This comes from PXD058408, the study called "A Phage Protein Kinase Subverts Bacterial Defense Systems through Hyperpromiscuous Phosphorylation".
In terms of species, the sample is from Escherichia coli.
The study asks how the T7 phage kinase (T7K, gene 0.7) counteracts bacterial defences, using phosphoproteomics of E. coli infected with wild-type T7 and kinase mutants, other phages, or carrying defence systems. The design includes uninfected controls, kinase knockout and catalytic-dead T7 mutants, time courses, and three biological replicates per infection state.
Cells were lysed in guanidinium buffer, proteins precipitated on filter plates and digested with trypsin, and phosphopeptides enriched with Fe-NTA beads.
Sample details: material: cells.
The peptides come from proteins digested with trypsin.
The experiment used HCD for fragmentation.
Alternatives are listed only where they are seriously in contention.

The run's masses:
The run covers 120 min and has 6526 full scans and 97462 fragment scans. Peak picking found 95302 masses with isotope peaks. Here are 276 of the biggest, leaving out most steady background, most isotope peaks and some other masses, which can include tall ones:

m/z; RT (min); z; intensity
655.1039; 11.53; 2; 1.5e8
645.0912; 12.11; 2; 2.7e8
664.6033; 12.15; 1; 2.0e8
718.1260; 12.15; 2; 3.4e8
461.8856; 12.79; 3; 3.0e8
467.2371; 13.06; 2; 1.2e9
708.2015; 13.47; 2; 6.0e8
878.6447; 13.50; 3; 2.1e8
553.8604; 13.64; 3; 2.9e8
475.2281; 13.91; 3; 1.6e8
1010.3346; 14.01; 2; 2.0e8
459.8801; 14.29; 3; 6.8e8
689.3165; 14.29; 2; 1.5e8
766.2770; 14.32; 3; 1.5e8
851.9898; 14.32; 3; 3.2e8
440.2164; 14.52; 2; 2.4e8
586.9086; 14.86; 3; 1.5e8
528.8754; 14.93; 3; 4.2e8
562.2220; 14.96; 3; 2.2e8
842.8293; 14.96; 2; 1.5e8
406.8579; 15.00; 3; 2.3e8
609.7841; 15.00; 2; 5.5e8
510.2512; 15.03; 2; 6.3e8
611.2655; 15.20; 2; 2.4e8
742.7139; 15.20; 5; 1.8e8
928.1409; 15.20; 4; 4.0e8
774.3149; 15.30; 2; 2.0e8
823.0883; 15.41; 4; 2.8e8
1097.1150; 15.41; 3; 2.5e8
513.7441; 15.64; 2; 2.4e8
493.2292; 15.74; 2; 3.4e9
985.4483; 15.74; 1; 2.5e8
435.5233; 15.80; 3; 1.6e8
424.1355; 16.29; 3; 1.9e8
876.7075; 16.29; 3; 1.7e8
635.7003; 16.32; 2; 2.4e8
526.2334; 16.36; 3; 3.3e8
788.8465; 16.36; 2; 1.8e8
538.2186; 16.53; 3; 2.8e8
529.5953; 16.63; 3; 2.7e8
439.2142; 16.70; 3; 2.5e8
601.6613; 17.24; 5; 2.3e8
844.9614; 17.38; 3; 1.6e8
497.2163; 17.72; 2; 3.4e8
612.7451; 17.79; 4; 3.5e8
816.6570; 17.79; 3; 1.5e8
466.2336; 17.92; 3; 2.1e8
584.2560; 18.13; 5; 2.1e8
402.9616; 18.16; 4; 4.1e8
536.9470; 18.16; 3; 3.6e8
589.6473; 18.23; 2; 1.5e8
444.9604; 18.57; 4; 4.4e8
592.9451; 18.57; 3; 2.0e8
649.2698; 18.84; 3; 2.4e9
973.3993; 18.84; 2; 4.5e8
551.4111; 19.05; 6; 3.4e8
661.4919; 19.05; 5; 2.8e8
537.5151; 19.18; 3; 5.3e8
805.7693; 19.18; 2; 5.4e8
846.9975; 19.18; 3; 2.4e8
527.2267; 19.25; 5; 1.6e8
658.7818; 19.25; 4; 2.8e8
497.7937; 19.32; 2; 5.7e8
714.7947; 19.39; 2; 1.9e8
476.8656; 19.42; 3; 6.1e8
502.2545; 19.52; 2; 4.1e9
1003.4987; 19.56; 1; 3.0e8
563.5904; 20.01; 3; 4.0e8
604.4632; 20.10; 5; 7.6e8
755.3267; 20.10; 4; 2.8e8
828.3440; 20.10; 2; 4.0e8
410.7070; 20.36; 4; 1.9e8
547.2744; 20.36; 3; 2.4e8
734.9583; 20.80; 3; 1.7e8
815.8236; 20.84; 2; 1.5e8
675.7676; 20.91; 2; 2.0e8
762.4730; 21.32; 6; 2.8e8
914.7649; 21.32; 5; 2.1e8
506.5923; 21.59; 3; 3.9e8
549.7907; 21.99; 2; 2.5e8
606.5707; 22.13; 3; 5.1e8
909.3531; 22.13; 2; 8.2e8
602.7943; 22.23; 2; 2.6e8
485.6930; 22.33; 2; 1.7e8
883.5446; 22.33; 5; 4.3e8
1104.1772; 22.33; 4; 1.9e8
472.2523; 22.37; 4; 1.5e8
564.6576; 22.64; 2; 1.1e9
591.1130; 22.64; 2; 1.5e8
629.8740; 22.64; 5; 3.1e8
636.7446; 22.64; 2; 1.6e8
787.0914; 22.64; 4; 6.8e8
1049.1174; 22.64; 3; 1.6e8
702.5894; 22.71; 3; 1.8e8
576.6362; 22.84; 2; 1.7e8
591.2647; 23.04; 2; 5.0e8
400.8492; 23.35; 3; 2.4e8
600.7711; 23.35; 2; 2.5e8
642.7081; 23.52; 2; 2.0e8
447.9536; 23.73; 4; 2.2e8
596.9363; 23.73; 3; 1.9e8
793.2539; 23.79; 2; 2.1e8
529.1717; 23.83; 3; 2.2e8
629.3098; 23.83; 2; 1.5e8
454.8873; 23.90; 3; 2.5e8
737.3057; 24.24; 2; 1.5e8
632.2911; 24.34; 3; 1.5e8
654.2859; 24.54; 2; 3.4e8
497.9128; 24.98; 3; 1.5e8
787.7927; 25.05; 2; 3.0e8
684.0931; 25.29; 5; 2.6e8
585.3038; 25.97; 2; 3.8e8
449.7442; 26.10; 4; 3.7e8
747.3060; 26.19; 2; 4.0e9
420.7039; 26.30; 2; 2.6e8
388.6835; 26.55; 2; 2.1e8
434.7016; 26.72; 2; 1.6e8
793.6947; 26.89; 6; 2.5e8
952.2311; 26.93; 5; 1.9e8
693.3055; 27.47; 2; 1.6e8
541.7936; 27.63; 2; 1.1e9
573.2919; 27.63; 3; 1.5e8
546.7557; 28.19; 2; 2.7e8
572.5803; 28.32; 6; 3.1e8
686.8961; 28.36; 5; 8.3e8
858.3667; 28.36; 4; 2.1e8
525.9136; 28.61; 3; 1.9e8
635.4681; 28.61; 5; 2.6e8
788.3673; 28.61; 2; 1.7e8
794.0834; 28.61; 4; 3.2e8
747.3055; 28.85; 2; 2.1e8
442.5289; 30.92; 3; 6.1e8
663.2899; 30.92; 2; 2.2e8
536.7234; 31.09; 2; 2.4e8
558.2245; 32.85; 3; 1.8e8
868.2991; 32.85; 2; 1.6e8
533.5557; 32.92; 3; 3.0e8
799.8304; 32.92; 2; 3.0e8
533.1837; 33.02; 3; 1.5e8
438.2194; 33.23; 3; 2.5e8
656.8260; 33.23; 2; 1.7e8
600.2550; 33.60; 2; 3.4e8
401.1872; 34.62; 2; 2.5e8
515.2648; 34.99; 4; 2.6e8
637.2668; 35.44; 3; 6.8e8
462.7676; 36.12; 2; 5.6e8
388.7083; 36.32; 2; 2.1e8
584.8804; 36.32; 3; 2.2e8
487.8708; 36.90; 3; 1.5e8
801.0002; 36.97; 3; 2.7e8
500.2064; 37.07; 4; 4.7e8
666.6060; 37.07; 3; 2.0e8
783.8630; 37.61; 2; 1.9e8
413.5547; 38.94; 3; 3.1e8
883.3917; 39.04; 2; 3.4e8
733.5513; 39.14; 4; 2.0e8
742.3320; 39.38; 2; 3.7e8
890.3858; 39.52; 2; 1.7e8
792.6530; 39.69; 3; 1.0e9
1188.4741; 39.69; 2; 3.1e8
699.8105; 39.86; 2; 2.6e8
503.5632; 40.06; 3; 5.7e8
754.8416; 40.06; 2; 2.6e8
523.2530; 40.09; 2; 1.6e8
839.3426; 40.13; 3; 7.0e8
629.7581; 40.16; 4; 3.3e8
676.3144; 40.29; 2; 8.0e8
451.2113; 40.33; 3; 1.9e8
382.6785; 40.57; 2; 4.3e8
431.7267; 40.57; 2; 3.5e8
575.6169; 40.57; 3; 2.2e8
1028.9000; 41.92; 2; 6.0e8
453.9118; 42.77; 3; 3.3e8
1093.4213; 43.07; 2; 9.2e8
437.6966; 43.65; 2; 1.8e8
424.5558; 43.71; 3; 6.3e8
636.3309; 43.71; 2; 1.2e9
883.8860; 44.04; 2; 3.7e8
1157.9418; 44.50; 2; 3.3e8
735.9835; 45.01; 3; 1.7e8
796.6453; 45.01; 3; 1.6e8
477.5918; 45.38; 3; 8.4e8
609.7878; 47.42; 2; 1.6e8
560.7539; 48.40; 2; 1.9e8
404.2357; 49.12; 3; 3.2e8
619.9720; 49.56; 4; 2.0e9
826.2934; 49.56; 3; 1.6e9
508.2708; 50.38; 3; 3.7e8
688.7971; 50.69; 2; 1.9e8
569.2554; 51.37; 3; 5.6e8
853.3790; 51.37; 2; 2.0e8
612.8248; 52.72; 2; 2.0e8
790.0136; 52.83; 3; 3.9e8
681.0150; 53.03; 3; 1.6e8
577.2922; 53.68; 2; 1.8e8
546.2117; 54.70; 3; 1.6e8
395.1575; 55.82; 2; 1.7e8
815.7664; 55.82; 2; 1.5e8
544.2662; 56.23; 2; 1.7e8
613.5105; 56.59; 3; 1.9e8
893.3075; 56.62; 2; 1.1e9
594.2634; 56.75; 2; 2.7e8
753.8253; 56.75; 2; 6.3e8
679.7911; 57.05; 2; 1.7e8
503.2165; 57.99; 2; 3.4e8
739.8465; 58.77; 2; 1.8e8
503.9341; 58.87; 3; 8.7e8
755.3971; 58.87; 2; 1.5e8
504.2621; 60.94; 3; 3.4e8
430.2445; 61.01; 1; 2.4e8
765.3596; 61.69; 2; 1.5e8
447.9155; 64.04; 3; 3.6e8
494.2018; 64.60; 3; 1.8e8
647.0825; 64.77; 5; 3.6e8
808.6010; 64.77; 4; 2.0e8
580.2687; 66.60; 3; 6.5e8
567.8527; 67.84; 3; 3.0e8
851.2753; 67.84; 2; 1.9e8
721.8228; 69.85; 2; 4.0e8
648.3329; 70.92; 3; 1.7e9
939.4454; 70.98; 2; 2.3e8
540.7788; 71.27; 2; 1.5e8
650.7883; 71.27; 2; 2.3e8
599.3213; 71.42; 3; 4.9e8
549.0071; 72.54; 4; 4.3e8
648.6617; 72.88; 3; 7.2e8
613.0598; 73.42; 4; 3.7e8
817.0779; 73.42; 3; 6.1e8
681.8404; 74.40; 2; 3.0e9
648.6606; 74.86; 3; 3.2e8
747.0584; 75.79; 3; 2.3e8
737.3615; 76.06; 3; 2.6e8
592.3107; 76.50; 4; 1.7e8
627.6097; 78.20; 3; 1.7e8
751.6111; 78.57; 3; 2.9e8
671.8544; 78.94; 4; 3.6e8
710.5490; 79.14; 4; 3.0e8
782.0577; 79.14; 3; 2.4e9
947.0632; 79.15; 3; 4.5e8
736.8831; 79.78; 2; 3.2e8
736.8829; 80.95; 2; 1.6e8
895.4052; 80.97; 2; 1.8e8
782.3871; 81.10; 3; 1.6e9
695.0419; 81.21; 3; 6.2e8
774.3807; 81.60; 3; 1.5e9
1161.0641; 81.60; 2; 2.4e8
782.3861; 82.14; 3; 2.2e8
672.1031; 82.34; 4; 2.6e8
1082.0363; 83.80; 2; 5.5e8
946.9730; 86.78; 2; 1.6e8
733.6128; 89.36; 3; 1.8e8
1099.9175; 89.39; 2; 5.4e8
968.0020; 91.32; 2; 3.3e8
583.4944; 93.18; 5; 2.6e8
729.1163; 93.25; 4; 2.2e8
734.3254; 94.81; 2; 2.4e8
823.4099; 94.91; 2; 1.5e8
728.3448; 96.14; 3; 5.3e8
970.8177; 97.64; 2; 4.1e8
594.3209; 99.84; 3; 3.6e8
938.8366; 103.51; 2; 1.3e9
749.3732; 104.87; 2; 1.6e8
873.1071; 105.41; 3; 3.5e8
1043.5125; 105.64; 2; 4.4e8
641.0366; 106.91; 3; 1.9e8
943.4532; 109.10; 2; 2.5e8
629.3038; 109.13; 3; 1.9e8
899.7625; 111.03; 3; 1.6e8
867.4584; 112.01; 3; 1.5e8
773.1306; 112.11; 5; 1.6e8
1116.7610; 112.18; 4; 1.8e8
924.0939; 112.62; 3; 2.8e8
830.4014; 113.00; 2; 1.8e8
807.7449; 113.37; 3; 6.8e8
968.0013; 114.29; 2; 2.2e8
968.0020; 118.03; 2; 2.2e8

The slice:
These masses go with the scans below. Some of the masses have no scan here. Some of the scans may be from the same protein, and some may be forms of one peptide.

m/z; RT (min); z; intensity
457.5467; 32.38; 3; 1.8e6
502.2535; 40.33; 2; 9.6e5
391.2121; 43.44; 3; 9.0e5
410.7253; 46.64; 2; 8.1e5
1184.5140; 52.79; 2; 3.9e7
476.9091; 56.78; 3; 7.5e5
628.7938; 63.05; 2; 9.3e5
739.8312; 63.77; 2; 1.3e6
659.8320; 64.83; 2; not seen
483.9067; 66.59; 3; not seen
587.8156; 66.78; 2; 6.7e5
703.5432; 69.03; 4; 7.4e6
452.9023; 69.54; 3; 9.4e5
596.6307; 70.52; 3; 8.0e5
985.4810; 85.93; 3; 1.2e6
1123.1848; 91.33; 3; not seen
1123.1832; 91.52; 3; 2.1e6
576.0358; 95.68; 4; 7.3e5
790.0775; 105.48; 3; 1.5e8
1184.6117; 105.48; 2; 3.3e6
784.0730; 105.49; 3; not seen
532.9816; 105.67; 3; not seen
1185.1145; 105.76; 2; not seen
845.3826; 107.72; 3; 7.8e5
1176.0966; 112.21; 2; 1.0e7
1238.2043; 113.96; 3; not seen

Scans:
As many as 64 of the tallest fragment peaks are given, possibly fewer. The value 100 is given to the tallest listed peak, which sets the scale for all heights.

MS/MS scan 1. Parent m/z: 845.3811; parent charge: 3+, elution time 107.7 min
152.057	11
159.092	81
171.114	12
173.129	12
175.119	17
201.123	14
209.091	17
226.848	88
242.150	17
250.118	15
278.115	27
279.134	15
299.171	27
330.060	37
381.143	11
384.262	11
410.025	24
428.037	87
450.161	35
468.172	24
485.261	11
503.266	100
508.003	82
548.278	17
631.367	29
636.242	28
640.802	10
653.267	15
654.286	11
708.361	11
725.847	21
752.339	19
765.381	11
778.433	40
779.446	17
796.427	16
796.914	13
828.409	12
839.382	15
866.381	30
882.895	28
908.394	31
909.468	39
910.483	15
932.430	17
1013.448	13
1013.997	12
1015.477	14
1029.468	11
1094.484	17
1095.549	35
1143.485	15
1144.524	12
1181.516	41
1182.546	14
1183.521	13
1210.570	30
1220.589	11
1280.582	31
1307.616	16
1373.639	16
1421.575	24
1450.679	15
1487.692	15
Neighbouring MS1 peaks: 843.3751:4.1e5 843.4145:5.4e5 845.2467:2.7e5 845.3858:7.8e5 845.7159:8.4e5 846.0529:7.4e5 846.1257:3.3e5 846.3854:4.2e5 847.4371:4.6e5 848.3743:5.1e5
Annotated peaks:
* 503.266 = y5
* 631.367 = y6
* 778.433 = y7
* 909.468 = y8
* 1095.549 = y9
* 548.278 = y9^2+
* 1210.570 = y10
* 1373.639 = y11
* 1487.692 = y12
* 882.895 = y14^2+
* 932.430 = y15^2+
* 209.091 = b2-NH3
* 381.143 = b4-NH3
* 468.172 = b5-NH3
* 653.267 = b6-H2O
* 752.339 = b7-H2O
* 866.381 = b8-H2O
* 1143.485 = b10-H2O
* 1421.575 = b12-H2O
* 839.382 = prec-H2O^3+
* 159.092 = imm W
Putative peptide: QPDGSWVNYNYDWMFKPGAMK 0.99

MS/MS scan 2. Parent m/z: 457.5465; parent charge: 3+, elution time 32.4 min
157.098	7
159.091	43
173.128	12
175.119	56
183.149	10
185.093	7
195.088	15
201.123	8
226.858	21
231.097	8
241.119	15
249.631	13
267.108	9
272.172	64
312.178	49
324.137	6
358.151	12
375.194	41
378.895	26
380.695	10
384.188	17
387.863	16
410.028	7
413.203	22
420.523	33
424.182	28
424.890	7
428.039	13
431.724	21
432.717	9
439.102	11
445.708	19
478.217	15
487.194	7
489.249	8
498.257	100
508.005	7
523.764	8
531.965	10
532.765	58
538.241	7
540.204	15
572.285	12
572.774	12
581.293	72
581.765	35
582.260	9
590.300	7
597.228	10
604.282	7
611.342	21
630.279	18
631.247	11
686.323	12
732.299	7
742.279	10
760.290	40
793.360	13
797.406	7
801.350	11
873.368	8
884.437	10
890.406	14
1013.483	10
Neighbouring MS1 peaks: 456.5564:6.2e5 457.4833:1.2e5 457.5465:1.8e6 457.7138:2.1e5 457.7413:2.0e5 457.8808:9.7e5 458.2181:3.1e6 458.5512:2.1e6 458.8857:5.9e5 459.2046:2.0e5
Annotated peaks:
* 175.119 = y1
* 312.178 = y2
* 498.257 = y3
* 249.631 = y3^2+
* 611.342 = y4
* 797.406 = y6
* 884.437 = y7
* 1013.483 = y8
* 604.282 = y10^2+
* 358.151 = b3
* 487.194 = b4
* 631.247 = b6
* 760.290 = b7
* 873.368 = b8
* 241.119 = y3-NH3^2+
* 742.279 = b7-H2O
* 732.299 = a7
* 159.091 = imm W
Putative peptide: YGHESGEIWHR 0.99

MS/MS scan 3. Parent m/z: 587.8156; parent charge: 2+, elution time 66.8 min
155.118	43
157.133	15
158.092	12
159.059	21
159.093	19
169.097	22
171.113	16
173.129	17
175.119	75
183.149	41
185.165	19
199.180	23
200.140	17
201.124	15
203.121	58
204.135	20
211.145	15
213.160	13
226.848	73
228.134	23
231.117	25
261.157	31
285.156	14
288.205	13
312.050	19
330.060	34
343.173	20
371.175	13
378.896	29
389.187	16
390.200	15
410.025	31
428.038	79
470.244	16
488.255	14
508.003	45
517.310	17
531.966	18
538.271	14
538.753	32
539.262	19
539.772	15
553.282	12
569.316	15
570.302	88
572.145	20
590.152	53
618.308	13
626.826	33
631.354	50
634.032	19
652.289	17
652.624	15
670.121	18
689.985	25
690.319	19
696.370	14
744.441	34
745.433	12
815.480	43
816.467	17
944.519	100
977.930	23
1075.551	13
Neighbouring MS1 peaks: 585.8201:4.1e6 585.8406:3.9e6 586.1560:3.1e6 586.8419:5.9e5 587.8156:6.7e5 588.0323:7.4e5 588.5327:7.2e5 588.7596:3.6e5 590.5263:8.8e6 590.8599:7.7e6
Annotated peaks:
* 175.119 = y1
* 288.205 = y2
* 517.310 = y5
* 631.354 = y6
* 744.441 = y7
* 815.480 = y8
* 944.519 = y9
* 1075.551 = y10
* 231.117 = b2
* 158.092 = y1-NH3
* 203.121 = a2
Putative peptide: VMEALNAASLR 0.99

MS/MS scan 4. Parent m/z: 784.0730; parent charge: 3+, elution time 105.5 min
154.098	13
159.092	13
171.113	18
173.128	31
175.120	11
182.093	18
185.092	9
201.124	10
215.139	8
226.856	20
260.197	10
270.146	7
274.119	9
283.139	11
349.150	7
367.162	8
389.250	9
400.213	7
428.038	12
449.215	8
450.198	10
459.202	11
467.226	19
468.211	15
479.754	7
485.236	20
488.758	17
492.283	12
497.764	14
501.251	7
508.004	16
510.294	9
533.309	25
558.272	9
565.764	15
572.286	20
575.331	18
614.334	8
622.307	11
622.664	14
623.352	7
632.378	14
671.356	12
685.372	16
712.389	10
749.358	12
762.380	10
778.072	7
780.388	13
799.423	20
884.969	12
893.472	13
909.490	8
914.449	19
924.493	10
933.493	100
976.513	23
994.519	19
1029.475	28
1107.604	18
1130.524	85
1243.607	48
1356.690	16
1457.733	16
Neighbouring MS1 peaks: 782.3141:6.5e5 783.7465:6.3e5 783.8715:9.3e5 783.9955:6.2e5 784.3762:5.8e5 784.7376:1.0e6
Annotated peaks:
* 175.120 = y1
* 389.250 = y3
* 575.331 = y4
* 712.389 = y5
* 799.423 = y6
* 400.213 = y6^2+
* 914.449 = y7
* 1029.475 = y8
* 1130.524 = y9
* 565.764 = y9^2+
* 1243.607 = y10
* 622.307 = y10^2+
* 1356.690 = y11
* 1457.733 = y12
* 884.969 = y15^2+
* 933.493 = y16^2+
* 485.236 = b5
* 780.388 = b8
* 893.472 = b9
* 994.519 = b10
* 1107.604 = b11
* 449.215 = y7-NH3^2+
* 924.493 = y16-H2O^2+
* 182.093 = b2-H2O
* 283.139 = b3-H2O
* 367.162 = b4-NH3
* 467.226 = b5-H2O
* 468.211 = b5-NH3
* 762.380 = b8-H2O
* 976.513 = b10-H2O
* 778.072 = prec-H2O^3+
* 185.092 = int. TT(-h2o)
* 215.139 = int. TL
* 510.294 = int. PPTLT
* 159.092 = imm W
Putative peptide: QATT(-h2o)TPPTLTLITDDSHWTLR 0.50; alternatively QAT(-h2o)TTPPTLTLITDDSHWTLR 0.35
The fragments leave the site open.

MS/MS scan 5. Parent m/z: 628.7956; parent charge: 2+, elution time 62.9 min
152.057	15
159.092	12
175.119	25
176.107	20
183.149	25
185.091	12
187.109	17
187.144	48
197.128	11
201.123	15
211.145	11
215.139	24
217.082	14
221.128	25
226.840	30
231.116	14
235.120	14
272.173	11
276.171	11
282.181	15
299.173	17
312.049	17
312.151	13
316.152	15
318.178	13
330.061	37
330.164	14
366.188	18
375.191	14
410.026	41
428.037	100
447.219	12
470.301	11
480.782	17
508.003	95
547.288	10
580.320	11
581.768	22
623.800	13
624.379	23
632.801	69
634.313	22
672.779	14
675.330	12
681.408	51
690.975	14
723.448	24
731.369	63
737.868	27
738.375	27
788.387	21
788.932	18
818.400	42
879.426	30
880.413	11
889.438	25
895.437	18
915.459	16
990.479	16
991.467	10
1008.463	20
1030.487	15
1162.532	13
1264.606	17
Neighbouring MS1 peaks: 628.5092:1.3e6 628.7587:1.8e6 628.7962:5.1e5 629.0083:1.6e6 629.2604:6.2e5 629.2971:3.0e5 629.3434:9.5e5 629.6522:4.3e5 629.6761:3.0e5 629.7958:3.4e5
Annotated peaks:
* 318.178 = y3
* 447.219 = y4
* 675.330 = y6
* 879.426 = y8
* 1008.463 = y9
* 187.109 = y2-NH3
* 221.128 = a2
Putative peptide: FTEGFDIENGK 0.90

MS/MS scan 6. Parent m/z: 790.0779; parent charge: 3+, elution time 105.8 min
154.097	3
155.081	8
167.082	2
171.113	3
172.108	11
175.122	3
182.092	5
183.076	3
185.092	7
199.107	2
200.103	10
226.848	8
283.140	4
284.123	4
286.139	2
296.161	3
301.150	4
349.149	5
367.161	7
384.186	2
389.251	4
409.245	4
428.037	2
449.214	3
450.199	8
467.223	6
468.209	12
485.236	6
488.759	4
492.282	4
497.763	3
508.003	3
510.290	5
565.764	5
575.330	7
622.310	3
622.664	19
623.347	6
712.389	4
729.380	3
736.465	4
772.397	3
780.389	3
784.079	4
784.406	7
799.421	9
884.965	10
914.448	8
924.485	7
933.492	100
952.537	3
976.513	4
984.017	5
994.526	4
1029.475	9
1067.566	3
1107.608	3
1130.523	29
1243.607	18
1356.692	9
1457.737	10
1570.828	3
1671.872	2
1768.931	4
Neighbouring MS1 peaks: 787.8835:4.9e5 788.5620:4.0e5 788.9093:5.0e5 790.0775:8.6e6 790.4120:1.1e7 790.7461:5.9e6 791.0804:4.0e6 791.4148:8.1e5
Annotated peaks:
* 175.122 = y1
* 389.251 = y3
* 575.330 = y4
* 712.389 = y5
* 799.421 = y6
* 914.448 = y7
* 1029.475 = y8
* 1130.523 = y9
* 565.764 = y9^2+
* 1243.607 = y10
* 622.310 = y10^2+
* 1356.692 = y11
* 1457.737 = y12
* 729.380 = y12^2+
* 1570.828 = y13
* 1671.872 = y14
* 1768.931 = y15
* 884.965 = y15^2+
* 933.492 = y16^2+
* 984.017 = y17^2+
* 200.103 = b2
* 301.150 = b3
* 449.214 = y7-NH3^2+
* 924.485 = y16-H2O^2+
* 182.092 = b2-H2O
* 183.076 = b2-NH3
* 283.140 = b3-H2O
* 284.123 = b3-NH3
* 384.186 = b4-H2O
* 485.236 = b5-H2O
* 780.389 = b8-H2O
* 994.526 = b10-H2O
* 1107.608 = b11-H2O
* 172.108 = a2
* 784.079 = prec-H2O^3+
* 784.406 = prec-NH3^3+
* 171.113 = int. TP-CO
* 199.107 = int. TP
* 296.161 = int. TPP
* 409.245 = int. PPTL
* 510.290 = int. PPTLT
Putative peptide: QATTTPPTLTLITDDSHWTLR 0.99

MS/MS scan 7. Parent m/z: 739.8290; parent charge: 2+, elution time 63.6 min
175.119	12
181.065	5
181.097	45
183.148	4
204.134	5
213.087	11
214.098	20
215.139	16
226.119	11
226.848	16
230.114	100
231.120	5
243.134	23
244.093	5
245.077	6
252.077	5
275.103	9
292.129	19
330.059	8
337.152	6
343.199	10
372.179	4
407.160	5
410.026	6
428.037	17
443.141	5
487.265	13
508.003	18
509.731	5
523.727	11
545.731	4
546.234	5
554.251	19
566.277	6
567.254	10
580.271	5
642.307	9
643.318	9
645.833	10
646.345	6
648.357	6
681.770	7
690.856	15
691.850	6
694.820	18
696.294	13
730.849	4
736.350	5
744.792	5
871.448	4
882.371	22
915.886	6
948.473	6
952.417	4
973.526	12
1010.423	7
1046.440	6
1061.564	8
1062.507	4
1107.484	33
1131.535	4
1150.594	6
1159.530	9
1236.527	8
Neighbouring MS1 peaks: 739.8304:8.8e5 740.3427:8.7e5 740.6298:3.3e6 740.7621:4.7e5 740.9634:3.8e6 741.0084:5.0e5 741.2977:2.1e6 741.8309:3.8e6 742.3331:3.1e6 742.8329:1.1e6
Annotated peaks:
* 175.119 = y1
* 567.254 = y4
* 696.294 = y5
* 882.371 = y6
* 1010.423 = y7
* 1107.484 = y8
* 554.251 = y8^2+
* 1236.527 = y9
* 243.134 = b2
* 372.179 = b3
* 545.731 = y8-NH3^2+
* 215.139 = a2
* 546.234 = y8-NH3^2+ isotope
Putative peptide: IEEPQWENYDR 0.99

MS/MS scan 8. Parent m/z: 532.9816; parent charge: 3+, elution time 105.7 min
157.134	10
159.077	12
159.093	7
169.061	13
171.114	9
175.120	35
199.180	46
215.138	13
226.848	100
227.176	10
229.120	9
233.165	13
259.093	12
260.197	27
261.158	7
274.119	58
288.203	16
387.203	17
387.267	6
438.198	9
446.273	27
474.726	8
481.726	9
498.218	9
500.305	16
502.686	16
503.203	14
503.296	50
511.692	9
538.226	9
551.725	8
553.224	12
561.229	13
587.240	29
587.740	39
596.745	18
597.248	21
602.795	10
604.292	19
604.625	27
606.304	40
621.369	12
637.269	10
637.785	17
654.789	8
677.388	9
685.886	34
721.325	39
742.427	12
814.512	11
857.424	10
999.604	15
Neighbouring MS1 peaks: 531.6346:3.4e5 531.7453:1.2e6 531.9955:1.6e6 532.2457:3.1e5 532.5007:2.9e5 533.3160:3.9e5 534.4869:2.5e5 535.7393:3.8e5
Annotated peaks:
* 175.120 = y1
* 288.203 = y2
* 387.267 = y3
* 814.512 = y7
* 999.604 = y9
* 500.305 = y9^2+
* 621.369 = y11^2+
* 685.886 = y12^2+
* 742.427 = y13^2+
* 227.176 = b2
* 199.180 = a2
Putative peptide: LLEELGQVEKAVLR 0.99

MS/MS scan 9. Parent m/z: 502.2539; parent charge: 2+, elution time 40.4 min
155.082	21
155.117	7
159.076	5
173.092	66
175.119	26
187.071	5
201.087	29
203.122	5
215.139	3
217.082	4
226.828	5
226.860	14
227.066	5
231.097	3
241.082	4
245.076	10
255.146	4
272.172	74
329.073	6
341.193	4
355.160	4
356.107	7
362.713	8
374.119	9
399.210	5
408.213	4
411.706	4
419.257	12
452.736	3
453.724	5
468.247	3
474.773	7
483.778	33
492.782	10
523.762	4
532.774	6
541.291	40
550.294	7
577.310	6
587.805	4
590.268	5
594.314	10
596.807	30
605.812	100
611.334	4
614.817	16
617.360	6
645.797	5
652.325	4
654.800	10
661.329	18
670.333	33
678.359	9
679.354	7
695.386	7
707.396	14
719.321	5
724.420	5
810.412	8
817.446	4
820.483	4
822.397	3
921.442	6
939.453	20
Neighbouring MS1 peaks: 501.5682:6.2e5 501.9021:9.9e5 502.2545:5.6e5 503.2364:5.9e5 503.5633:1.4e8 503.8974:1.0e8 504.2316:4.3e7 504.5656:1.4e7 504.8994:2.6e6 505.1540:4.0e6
Annotated peaks:
* 175.119 = y1
* 617.360 = y5
* 817.446 = y7
* 187.071 = b2
* 159.076 = a2
Putative peptide: GEAEIESIR 0.85

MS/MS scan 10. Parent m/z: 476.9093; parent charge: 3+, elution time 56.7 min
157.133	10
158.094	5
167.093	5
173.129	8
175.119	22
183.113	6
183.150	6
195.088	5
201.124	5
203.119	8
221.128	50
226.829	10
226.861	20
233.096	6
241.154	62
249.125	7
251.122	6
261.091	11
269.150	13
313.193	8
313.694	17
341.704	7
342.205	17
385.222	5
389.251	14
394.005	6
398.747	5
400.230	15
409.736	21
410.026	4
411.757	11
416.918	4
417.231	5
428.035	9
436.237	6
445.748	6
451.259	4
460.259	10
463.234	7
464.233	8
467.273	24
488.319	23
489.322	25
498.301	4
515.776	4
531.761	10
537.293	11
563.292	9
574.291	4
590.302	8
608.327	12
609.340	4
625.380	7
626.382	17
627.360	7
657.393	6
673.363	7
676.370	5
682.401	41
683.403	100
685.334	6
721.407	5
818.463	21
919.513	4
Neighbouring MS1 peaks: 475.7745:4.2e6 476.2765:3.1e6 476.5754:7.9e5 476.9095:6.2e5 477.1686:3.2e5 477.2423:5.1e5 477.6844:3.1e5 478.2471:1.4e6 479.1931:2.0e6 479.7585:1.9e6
Annotated peaks:
* 175.119 = y1
* 400.230 = y3
* 537.293 = y4
* 269.150 = y4^2+
* 608.327 = y5
* 721.407 = y6
* 818.463 = y7
* 409.736 = y7^2+
* 919.513 = y8
* 460.259 = y8^2+
* 590.302 = y10^2+
* 249.125 = b2
* 158.094 = y1-NH3
* 451.259 = y8-H2O^2+
* 515.776 = y9-H2O^2+
* 221.128 = a2
Putative peptide: TFMETPLAHPQR as its M+1 isotope 0.99

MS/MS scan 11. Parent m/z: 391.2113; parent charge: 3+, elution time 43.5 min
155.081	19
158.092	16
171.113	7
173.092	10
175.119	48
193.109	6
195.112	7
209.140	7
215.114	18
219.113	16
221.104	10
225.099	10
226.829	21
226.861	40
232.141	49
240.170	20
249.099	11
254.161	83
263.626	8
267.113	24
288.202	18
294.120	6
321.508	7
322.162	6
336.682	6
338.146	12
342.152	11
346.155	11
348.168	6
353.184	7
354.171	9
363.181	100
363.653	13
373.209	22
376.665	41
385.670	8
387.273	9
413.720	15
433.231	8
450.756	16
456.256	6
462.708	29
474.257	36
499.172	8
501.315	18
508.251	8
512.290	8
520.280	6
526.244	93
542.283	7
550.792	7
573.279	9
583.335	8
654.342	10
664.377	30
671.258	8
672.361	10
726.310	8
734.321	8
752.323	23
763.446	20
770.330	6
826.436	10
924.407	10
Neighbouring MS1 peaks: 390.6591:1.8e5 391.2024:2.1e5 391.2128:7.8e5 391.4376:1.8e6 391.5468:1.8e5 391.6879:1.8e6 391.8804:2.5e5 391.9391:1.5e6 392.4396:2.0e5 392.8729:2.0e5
Annotated peaks:
* 175.119 = y1
* 288.202 = y2
* 387.273 = y3
* 501.315 = y4
* 664.377 = y5
* 763.446 = y6
* 450.756 = y7^2+
* 550.792 = y9^2+
* 508.251 = b5
* 158.092 = y1-NH3
* 542.283 = y9-NH3^2+
Putative peptide: AAEHVYNVLR 0.99

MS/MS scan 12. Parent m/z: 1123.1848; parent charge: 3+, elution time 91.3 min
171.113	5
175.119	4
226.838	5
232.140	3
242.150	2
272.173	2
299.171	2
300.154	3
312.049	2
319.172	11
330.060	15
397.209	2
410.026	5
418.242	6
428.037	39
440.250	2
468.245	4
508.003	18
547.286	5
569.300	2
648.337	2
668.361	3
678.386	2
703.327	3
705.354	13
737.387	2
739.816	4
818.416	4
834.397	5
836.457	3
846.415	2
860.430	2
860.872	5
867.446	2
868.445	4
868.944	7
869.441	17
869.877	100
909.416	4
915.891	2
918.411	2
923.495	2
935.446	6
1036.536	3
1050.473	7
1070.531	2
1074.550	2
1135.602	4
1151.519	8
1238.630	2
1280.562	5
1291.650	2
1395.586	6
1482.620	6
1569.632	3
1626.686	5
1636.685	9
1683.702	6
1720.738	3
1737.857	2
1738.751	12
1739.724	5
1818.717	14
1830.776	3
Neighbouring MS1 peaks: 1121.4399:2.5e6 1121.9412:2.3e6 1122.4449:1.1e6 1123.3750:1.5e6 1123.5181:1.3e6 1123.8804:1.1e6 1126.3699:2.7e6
Annotated peaks:
* 175.119 = y1
* 232.140 = y2
* 319.172 = y3
* 418.242 = y4
* 547.286 = y5
* 648.337 = y6
* 705.354 = y7
* 834.397 = y8
* 935.446 = y9
* 1050.473 = y10
* 1151.519 = y11
* 1280.562 = y12
* 1395.586 = y13
* 1482.620 = y14
* 1626.686 = y16
* 1683.702 = y17
* 1830.776 = y18
* 915.891 = y18^2+
* 171.113 = b2
* 300.154 = b3
* 397.209 = b4
* 468.245 = b5
* 678.386 = b7
* 1036.536 = b10
* 1135.602 = b11
* 918.411 = y9-NH3
* 1291.650 = b13-H2O
* 440.250 = a5
* 668.361 = int. PLTQEV
Putative peptide: AVEPAPLTQEVSSVEFGGSSDETDTEGTEVSGR 0.99

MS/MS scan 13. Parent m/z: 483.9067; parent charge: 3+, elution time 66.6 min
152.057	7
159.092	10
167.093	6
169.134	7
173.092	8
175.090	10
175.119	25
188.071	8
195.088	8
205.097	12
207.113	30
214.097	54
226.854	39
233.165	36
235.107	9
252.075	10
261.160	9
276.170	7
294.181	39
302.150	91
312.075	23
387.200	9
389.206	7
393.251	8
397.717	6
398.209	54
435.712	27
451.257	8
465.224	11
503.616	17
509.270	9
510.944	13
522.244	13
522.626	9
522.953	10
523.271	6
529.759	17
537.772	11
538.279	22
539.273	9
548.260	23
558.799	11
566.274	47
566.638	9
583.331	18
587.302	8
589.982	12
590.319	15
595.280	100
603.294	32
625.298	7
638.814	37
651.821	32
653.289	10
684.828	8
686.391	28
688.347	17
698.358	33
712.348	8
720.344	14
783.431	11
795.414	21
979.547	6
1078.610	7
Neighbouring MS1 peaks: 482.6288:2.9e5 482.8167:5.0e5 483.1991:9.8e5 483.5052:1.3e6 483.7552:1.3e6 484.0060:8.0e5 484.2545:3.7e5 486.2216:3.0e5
Annotated peaks:
* 175.119 = y1
* 387.200 = y3
* 529.759 = y8^2+
* 595.280 = y9^2+
* 651.821 = y10^2+
* 261.160 = b2
* 712.348 = y5-NH3
* 233.165 = a2
* 159.092 = imm W
Putative peptide: FLMNSQWRPDR 0.99

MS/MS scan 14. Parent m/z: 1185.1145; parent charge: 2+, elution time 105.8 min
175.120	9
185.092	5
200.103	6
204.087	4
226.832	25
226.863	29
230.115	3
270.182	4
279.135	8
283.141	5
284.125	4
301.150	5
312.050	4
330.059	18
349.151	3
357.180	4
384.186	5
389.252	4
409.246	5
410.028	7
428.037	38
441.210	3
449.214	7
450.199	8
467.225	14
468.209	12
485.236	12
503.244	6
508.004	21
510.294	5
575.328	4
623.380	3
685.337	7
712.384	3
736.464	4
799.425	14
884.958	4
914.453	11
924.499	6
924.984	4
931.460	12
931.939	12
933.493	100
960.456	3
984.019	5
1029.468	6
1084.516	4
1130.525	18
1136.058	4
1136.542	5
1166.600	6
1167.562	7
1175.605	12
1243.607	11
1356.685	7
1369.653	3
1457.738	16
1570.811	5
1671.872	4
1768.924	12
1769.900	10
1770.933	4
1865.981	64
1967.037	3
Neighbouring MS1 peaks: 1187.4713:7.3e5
Annotated peaks:
* 175.120 = y1
* 389.252 = y3
* 575.328 = y4
* 712.384 = y5
* 799.425 = y6
* 914.453 = y7
* 1029.468 = y8
* 1130.525 = y9
* 1243.607 = y10
* 1356.685 = y11
* 1457.738 = y12
* 1570.811 = y13
* 1671.872 = y14
* 1768.924 = y15
* 884.958 = y15^2+
* 1865.981 = y16
* 933.493 = y16^2+
* 1967.037 = y17
* 984.019 = y17^2+
* 200.103 = b2
* 301.150 = b3
* 503.244 = b5
* 924.499 = y16-H2O^2+
* 924.984 = y16-NH3^2+
* 283.141 = b3-H2O
* 284.125 = b3-NH3
* 384.186 = b4-H2O
* 485.236 = b5-H2O
* 1175.605 = prec-H2O^2+
* 409.246 = int. PPTL
* 510.294 = int. PPTLT
* 623.380 = int. PPTLTL
Putative peptide: QATTTPPTLTLITDDSHWTLR as its M+1 isotope 0.99

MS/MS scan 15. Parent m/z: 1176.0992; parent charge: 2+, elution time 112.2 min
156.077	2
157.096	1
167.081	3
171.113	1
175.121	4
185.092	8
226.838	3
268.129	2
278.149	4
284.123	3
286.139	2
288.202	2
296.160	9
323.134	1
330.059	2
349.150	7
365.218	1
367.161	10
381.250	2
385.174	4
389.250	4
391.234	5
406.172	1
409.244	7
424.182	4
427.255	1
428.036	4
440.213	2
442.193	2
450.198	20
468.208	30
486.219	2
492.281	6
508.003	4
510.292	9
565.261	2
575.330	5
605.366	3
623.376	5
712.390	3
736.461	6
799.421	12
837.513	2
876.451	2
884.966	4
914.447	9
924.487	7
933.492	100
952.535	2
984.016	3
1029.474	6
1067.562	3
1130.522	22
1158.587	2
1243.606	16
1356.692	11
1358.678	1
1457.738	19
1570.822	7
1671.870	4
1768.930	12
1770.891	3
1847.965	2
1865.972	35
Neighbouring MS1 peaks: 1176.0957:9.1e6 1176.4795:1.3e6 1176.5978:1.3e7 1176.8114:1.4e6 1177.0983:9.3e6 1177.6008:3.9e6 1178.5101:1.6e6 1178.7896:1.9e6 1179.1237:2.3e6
Against scan 6, the neutral mass is about 17.03 Da lighter. Shared peaks include scan 6's y11, y12, y13, y14, y15, y15^2+, y16^2+ and y17^2+. Moved by the same mass: scan 6's b3 to 284.123.
Annotated peaks:
* 175.121 = y1
* 288.202 = y2
* 389.250 = y3
* 575.330 = y4
* 712.390 = y5
* 799.421 = y6
* 914.447 = y7
* 1029.474 = y8
* 1130.522 = y9
* 1243.606 = y10
* 1356.692 = y11
* 1457.738 = y12
* 1570.822 = y13
* 1671.870 = y14
* 1768.930 = y15
* 884.966 = y15^2+
* 1865.972 = y16
* 933.492 = y16^2+
* 984.016 = y17^2+
* 284.123 = b3
* 385.174 = b4
* 486.219 = b5
* 1847.965 = y16-H2O
* 924.487 = y16-H2O^2+
* 367.161 = b4-H2O
* 468.208 = b5-H2O
* 565.261 = b6-H2O
* 876.451 = b9-H2O
* 278.149 = int. TPP-H2O
* 296.160 = int. TPP
* 409.244 = int. PPTL
* 510.292 = int. PPTLT
* 623.376 = int. PPTLTL
Putative peptide: (pyro)-QATTTPPTLTLITDDSHWTLR 0.99

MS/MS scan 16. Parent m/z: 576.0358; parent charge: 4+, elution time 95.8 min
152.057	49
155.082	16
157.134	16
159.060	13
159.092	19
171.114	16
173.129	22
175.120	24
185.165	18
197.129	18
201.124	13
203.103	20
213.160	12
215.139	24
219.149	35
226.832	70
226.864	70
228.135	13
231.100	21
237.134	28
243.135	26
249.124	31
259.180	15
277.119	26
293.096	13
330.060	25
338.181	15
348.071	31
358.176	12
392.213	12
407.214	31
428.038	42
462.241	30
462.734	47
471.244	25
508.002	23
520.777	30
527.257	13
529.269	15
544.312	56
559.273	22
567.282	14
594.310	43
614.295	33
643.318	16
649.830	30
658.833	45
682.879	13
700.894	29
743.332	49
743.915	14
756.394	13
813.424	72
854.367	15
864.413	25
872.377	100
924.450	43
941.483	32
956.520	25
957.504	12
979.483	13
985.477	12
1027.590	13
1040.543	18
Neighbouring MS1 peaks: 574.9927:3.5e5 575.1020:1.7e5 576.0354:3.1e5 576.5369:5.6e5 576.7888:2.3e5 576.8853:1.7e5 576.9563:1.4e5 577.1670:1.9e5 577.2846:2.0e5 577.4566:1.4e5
Annotated peaks:
* 392.213 = y4
* 529.269 = y5
* 643.318 = y6
* 756.394 = y7
* 813.424 = y8
* 407.214 = y8^2+
* 941.483 = y9
* 471.244 = y9^2+
* 1040.543 = y10
* 520.777 = y10^2+
* 594.310 = y11^2+
* 658.833 = y12^2+
* 237.134 = b2
* 338.181 = b3
* 614.295 = b5
* 743.332 = b6
* 872.377 = b7
* 985.477 = b8
* 924.450 = y9-NH3
* 462.241 = y9-H2O^2+
* 462.734 = y9-NH3^2+
* 649.830 = y12-H2O^2+
* 854.367 = b7-H2O
* 171.114 = int. GL
* 215.139 = int. EI-CO
* 228.135 = int. VQ
* 243.135 = int. EI
* 249.124 = int. TF
* 277.119 = int. FE
Putative peptide: VHTFEEEIEFVQGLNHSTGK 0.99

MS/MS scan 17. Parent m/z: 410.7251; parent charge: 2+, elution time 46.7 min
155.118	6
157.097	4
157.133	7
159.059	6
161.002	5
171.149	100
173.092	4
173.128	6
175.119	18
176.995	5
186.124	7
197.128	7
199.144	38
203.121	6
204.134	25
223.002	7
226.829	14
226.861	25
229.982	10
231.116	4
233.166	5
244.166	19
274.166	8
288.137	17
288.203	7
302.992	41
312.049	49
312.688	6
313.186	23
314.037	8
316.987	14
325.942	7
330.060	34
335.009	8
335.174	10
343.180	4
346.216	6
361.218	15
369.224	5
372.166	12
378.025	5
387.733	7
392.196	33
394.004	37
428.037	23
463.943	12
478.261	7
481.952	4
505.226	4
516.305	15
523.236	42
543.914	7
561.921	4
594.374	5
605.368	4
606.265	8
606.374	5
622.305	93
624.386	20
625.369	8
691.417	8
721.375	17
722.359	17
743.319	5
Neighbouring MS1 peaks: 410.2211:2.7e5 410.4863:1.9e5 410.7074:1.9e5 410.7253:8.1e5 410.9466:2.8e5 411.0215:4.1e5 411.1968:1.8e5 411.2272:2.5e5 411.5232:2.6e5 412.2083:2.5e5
Annotated peaks:
* 204.134 = y2
* 335.174 = y3
* 392.196 = y4
* 523.236 = y5
* 622.305 = y6
* 721.375 = y7
* 199.144 = b2
* 186.124 = y2-H2O
* 171.149 = a2
* 288.137 = int. VMG
Putative peptide: VVVMGMGK 0.99

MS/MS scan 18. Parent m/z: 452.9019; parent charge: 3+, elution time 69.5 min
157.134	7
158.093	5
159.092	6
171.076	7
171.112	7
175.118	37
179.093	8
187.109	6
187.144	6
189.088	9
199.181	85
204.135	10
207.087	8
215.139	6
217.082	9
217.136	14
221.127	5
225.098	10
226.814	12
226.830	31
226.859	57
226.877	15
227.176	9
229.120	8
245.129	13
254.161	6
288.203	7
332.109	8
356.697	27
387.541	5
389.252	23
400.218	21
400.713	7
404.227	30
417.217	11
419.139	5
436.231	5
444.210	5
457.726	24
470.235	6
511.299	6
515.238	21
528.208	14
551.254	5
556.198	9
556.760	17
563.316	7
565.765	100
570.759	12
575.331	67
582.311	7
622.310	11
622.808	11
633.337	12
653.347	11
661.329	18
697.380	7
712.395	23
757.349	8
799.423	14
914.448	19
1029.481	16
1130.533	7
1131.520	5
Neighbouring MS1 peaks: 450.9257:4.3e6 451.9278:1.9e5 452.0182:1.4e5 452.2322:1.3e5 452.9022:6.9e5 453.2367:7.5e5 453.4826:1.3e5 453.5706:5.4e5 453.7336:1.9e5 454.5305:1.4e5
Against scan 6, the neutral mass is about 1011.53 Da lighter. Shared peaks include scan 6's y4, y5, y6, y7, y8, y9, y9^2+ and y10^2+.
Annotated peaks:
* 175.118 = y1
* 288.203 = y2
* 389.252 = y3
* 575.331 = y4
* 712.395 = y5
* 356.697 = y5^2+
* 799.423 = y6
* 400.218 = y6^2+
* 914.448 = y7
* 457.726 = y7^2+
* 1029.481 = y8
* 515.238 = y8^2+
* 1130.533 = y9
* 565.765 = y9^2+
* 622.310 = y10^2+
* 227.176 = b2
* 158.093 = y1-NH3
* 556.760 = y9-H2O^2+
* 199.181 = a2
* 187.144 = int. IT-CO
* 189.088 = int. TD-CO
* 207.087 = int. SH-H2O
* 215.139 = int. IT
* 217.082 = int. TD
* 225.098 = int. SH
* 332.109 = int. TDD
* 419.139 = int. TDDS
* 159.092 = imm W
* 622.808 = y10^2+ isotope
Putative peptide: LITDDSHWTLR 0.99

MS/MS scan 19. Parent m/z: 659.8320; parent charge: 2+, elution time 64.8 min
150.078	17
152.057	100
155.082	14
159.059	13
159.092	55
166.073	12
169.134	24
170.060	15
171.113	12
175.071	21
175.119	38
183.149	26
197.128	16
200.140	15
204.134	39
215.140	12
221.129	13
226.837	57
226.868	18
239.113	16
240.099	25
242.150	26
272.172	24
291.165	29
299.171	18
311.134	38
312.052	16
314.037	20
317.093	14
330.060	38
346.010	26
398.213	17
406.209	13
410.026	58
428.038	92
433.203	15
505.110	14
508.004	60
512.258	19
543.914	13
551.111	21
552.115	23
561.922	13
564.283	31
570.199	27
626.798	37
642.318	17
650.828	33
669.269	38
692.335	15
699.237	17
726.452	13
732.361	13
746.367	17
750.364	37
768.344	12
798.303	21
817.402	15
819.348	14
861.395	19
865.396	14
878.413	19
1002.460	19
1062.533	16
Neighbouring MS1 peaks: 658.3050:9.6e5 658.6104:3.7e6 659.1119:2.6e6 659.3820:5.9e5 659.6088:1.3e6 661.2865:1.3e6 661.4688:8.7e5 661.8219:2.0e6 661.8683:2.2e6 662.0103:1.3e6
Annotated peaks:
* 204.134 = y2
* 406.209 = y4
* 564.283 = y6
* 750.364 = y7
* 878.413 = y8
* 1062.533 = y10
* 732.361 = y7-H2O
* 861.395 = y8-NH3
* 239.113 = b2-H2O
* 240.099 = b2-NH3
* 311.134 = b3-NH3
* 650.828 = prec-H2O^2+
* 159.092 = imm W
Putative peptide: QQALQWGTAMGK 0.99

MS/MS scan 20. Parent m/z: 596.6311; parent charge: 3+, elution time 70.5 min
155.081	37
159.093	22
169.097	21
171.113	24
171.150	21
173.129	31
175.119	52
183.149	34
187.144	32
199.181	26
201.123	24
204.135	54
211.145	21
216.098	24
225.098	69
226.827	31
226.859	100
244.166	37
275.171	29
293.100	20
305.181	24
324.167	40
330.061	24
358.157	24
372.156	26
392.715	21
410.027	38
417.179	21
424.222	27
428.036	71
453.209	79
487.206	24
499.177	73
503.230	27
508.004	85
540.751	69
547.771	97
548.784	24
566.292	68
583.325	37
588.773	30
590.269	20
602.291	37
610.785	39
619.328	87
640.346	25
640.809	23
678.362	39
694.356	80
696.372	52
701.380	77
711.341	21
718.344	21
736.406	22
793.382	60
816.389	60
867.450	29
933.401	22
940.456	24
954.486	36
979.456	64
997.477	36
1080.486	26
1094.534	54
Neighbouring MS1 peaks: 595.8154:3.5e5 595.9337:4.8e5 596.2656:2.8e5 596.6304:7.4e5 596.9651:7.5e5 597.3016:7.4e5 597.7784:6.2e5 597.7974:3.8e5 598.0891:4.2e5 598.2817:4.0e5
Annotated peaks:
* 204.135 = y2
* 275.171 = y3
* 678.362 = y6
* 793.382 = y7
* 940.456 = y8
* 997.477 = y9
* 1094.534 = y10
* 547.771 = y10^2+
* 225.098 = b2
* 324.167 = b3
* 453.209 = b4
* 566.292 = b5
* 694.356 = b6
* 979.456 = y9-H2O
* 417.179 = int. PGFD
Putative peptide: SHVELQPGFDFQQAGK 0.99

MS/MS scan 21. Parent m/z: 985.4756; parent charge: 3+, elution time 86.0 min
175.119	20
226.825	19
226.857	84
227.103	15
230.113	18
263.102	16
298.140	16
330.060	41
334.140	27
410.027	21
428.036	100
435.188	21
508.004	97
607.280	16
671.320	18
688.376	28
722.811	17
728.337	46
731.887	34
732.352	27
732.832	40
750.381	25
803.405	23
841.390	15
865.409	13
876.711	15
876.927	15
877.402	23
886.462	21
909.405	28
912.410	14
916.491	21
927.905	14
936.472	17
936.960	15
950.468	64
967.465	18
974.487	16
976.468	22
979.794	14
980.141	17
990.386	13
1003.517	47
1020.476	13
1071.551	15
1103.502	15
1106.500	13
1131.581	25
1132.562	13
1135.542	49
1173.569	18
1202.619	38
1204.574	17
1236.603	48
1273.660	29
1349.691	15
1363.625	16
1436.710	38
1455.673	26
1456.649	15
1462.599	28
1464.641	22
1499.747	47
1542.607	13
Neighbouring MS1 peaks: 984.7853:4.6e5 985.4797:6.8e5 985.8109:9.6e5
Annotated peaks:
* 175.119 = y1
* 688.376 = y6
* 803.405 = y7
* 916.491 = y8
* 1003.517 = y9
* 1131.581 = y10
* 1202.619 = y11
* 1273.660 = y12
* 1499.747 = y14
* 750.381 = y14^2+
* 263.102 = b2
* 334.140 = b3
* 974.487 = b8
* 1103.502 = b9
* 1204.574 = b10
* 671.320 = b11^2+
* 1455.673 = b12
* 728.337 = b12^2+
* 841.390 = b14^2+
* 912.410 = b16^2+
* 976.468 = b17^2+
* 967.465 = b17-H2O^2+
* 979.794 = prec-NH3^3+
* 298.140 = int. PEA
Putative peptide: FDALYNHLETHNPEAAQSLDNALTNR 0.99
Likely interfering peptide: FTGEVSLTGQPFVM(ox)EPSK/2 at m/z 985.48, with b4 435.188, y5 607.280, y8 950.468, y11 1236.603, y12 1349.691, y13 1436.710

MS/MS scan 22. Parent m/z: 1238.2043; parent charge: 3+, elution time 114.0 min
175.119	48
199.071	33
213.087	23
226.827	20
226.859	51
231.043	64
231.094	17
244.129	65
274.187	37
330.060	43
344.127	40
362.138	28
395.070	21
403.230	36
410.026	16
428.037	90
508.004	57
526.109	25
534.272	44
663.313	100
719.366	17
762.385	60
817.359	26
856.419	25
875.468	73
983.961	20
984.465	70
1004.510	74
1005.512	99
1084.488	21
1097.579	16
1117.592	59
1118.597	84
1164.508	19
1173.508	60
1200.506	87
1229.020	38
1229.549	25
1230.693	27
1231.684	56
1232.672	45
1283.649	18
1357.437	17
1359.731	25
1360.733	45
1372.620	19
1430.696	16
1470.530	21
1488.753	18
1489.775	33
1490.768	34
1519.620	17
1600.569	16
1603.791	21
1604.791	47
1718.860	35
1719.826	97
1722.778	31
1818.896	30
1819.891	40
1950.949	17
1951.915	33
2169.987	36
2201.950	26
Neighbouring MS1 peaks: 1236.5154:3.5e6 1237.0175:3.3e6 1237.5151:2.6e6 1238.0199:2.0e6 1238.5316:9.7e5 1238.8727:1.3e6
Annotated peaks:
* 719.366 = y6
* 856.419 = y7
* 1097.579 = y9
* 1430.696 = y12
* 2169.987 = y18
* 1372.620 = y23^2+
* 231.094 = b2
* 362.138 = b3
* 244.129 = y2-H2O
* 983.961 = y16-NH3^2+
* 213.087 = b2-H2O
* 344.127 = b3-H2O
Putative peptide: ETMVDTYESC(cam)DVLADFYDQFADQLHESQLDK 0.90

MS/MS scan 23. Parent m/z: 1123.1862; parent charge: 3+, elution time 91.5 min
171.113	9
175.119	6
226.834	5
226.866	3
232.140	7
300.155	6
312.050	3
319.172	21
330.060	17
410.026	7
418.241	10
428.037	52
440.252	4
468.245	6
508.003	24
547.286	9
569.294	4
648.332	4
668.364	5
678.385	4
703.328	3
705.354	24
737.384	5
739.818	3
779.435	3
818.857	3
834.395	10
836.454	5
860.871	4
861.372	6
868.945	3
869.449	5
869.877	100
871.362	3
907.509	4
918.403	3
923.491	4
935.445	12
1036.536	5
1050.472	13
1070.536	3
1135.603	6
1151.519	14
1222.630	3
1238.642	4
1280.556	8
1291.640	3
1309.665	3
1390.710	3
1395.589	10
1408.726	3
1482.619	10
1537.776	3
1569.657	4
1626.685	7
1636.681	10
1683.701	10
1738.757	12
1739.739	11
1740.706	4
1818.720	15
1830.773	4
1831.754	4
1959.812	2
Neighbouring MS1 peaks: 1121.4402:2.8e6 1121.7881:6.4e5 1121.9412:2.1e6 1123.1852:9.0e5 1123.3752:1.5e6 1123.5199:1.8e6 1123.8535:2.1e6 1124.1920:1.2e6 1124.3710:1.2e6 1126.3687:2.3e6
The same precursor as scan 12 and at about the same time. Shared peaks include scan 12's y10, y11, y12, y13, y14, y16, y17 and y18.
Annotated peaks:
* 175.119 = y1
* 232.140 = y2
* 319.172 = y3
* 418.241 = y4
* 547.286 = y5
* 648.332 = y6
* 705.354 = y7
* 834.395 = y8
* 935.445 = y9
* 1050.472 = y10
* 1151.519 = y11
* 1280.556 = y12
* 1395.589 = y13
* 1482.619 = y14
* 1569.657 = y15
* 1626.685 = y16
* 1683.701 = y17
* 1830.773 = y18
* 1959.812 = y19
* 171.113 = b2
* 300.155 = b3
* 468.245 = b5
* 678.385 = b7
* 779.435 = b8
* 1036.536 = b10
* 1135.603 = b11
* 1222.630 = b12
* 1309.665 = b13
* 1408.726 = b14
* 1537.776 = b15
* 1291.640 = b13-H2O
* 1390.710 = b14-H2O
* 440.252 = a5
* 569.294 = int. PLTQE
* 668.364 = int. PLTQEV
Putative peptide: AVEPAPLTQEVSSVEFGGSSDETDTEGTEVSGR 0.99

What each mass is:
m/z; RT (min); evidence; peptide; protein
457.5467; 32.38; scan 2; YGHESGEIWHR; fadR
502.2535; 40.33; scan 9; GEAEIESIR; cydD
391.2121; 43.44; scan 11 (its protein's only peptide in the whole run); AAEHVYNVLR; prpB (rests on one peptide)
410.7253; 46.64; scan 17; VVVMGMGK; kdsD
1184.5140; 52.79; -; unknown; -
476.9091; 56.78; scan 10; TFMETPLAHPQR as its M+1 isotope; cydD
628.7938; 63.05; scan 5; FTEGFDIENGK; glpQ
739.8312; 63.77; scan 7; IEEPQWENYDR; hemG
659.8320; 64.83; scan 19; QQALQWGTAMGK; -
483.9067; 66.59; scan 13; FLMNSQWRPDR; hemG
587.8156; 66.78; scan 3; VMEALNAASLR; cydD
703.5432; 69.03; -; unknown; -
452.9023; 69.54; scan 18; LITDDSHWTLR; ppx
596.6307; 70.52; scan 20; SHVELQPGFDFQQAGK; kdsD
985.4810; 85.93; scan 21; FDALYNHLETHNPEAAQSLDNALTNR; -
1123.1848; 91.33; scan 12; AVEPAPLTQEVSSVEFGGSSDETDTEGTEVSGR; -
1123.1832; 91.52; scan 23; AVEPAPLTQEVSSVEFGGSSDETDTEGTEVSGR; -
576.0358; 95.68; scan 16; VHTFEEEIEFVQGLNHSTGK; glpQ
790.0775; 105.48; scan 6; QATTTPPTLTLITDDSHWTLR; ppx
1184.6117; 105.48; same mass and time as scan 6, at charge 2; QATTTPPTLTLITDDSHWTLR; ppx
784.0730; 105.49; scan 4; QATT(-h2o)TPPTLTLITDDSHWTLR (site uncertain); ppx
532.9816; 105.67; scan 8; LLEELGQVEKAVLR; nusB
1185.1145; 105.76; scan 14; QATTTPPTLTLITDDSHWTLR as its M+1 isotope; ppx
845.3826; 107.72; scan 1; QPDGSWVNYNYDWMFKPGAMK; glpQ
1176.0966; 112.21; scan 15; (pyro)-QATTTPPTLTLITDDSHWTLR; ppx
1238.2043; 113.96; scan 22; ETMVDTYESC(cam)DVLADFYDQFADQLHESQLDK; -

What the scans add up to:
- Scans 1, 5 and 16: 3 peptides of Glycerophosphodiester phosphodiesterase, periplasmic (glpQ, P09394). These scans cover residues 117-127, 145-164 and 248-268 of its 358 residues.
- Scans 3, 9 and 10: 3 peptides of Glutathione/L-cysteine transport system ATP-binding/permease protein CydD (cydD, P29018). These scans cover residues 221-229, 326-337 and 524-534 of its 588 residues.
- Scans 4, 6, 14, 15 and 18: 2 peptides of Exopolyphosphatase (ppx, P0AFL8). These scans cover residues 450-470 of its 513 residues.
- Scans 7 and 13: 2 peptides of Protoporphyrinogen IX dehydrogenase [quinone] (hemG, P0ACB6). These scans cover residues 40-50 and 108-118 of its 181 residues.
- Scans 17 and 20: 2 peptides of Arabinose 5-phosphate isomerase KdsD (kdsD, Q8X9J0). These scans cover residues 2-17 and 52-59 of its 328 residues.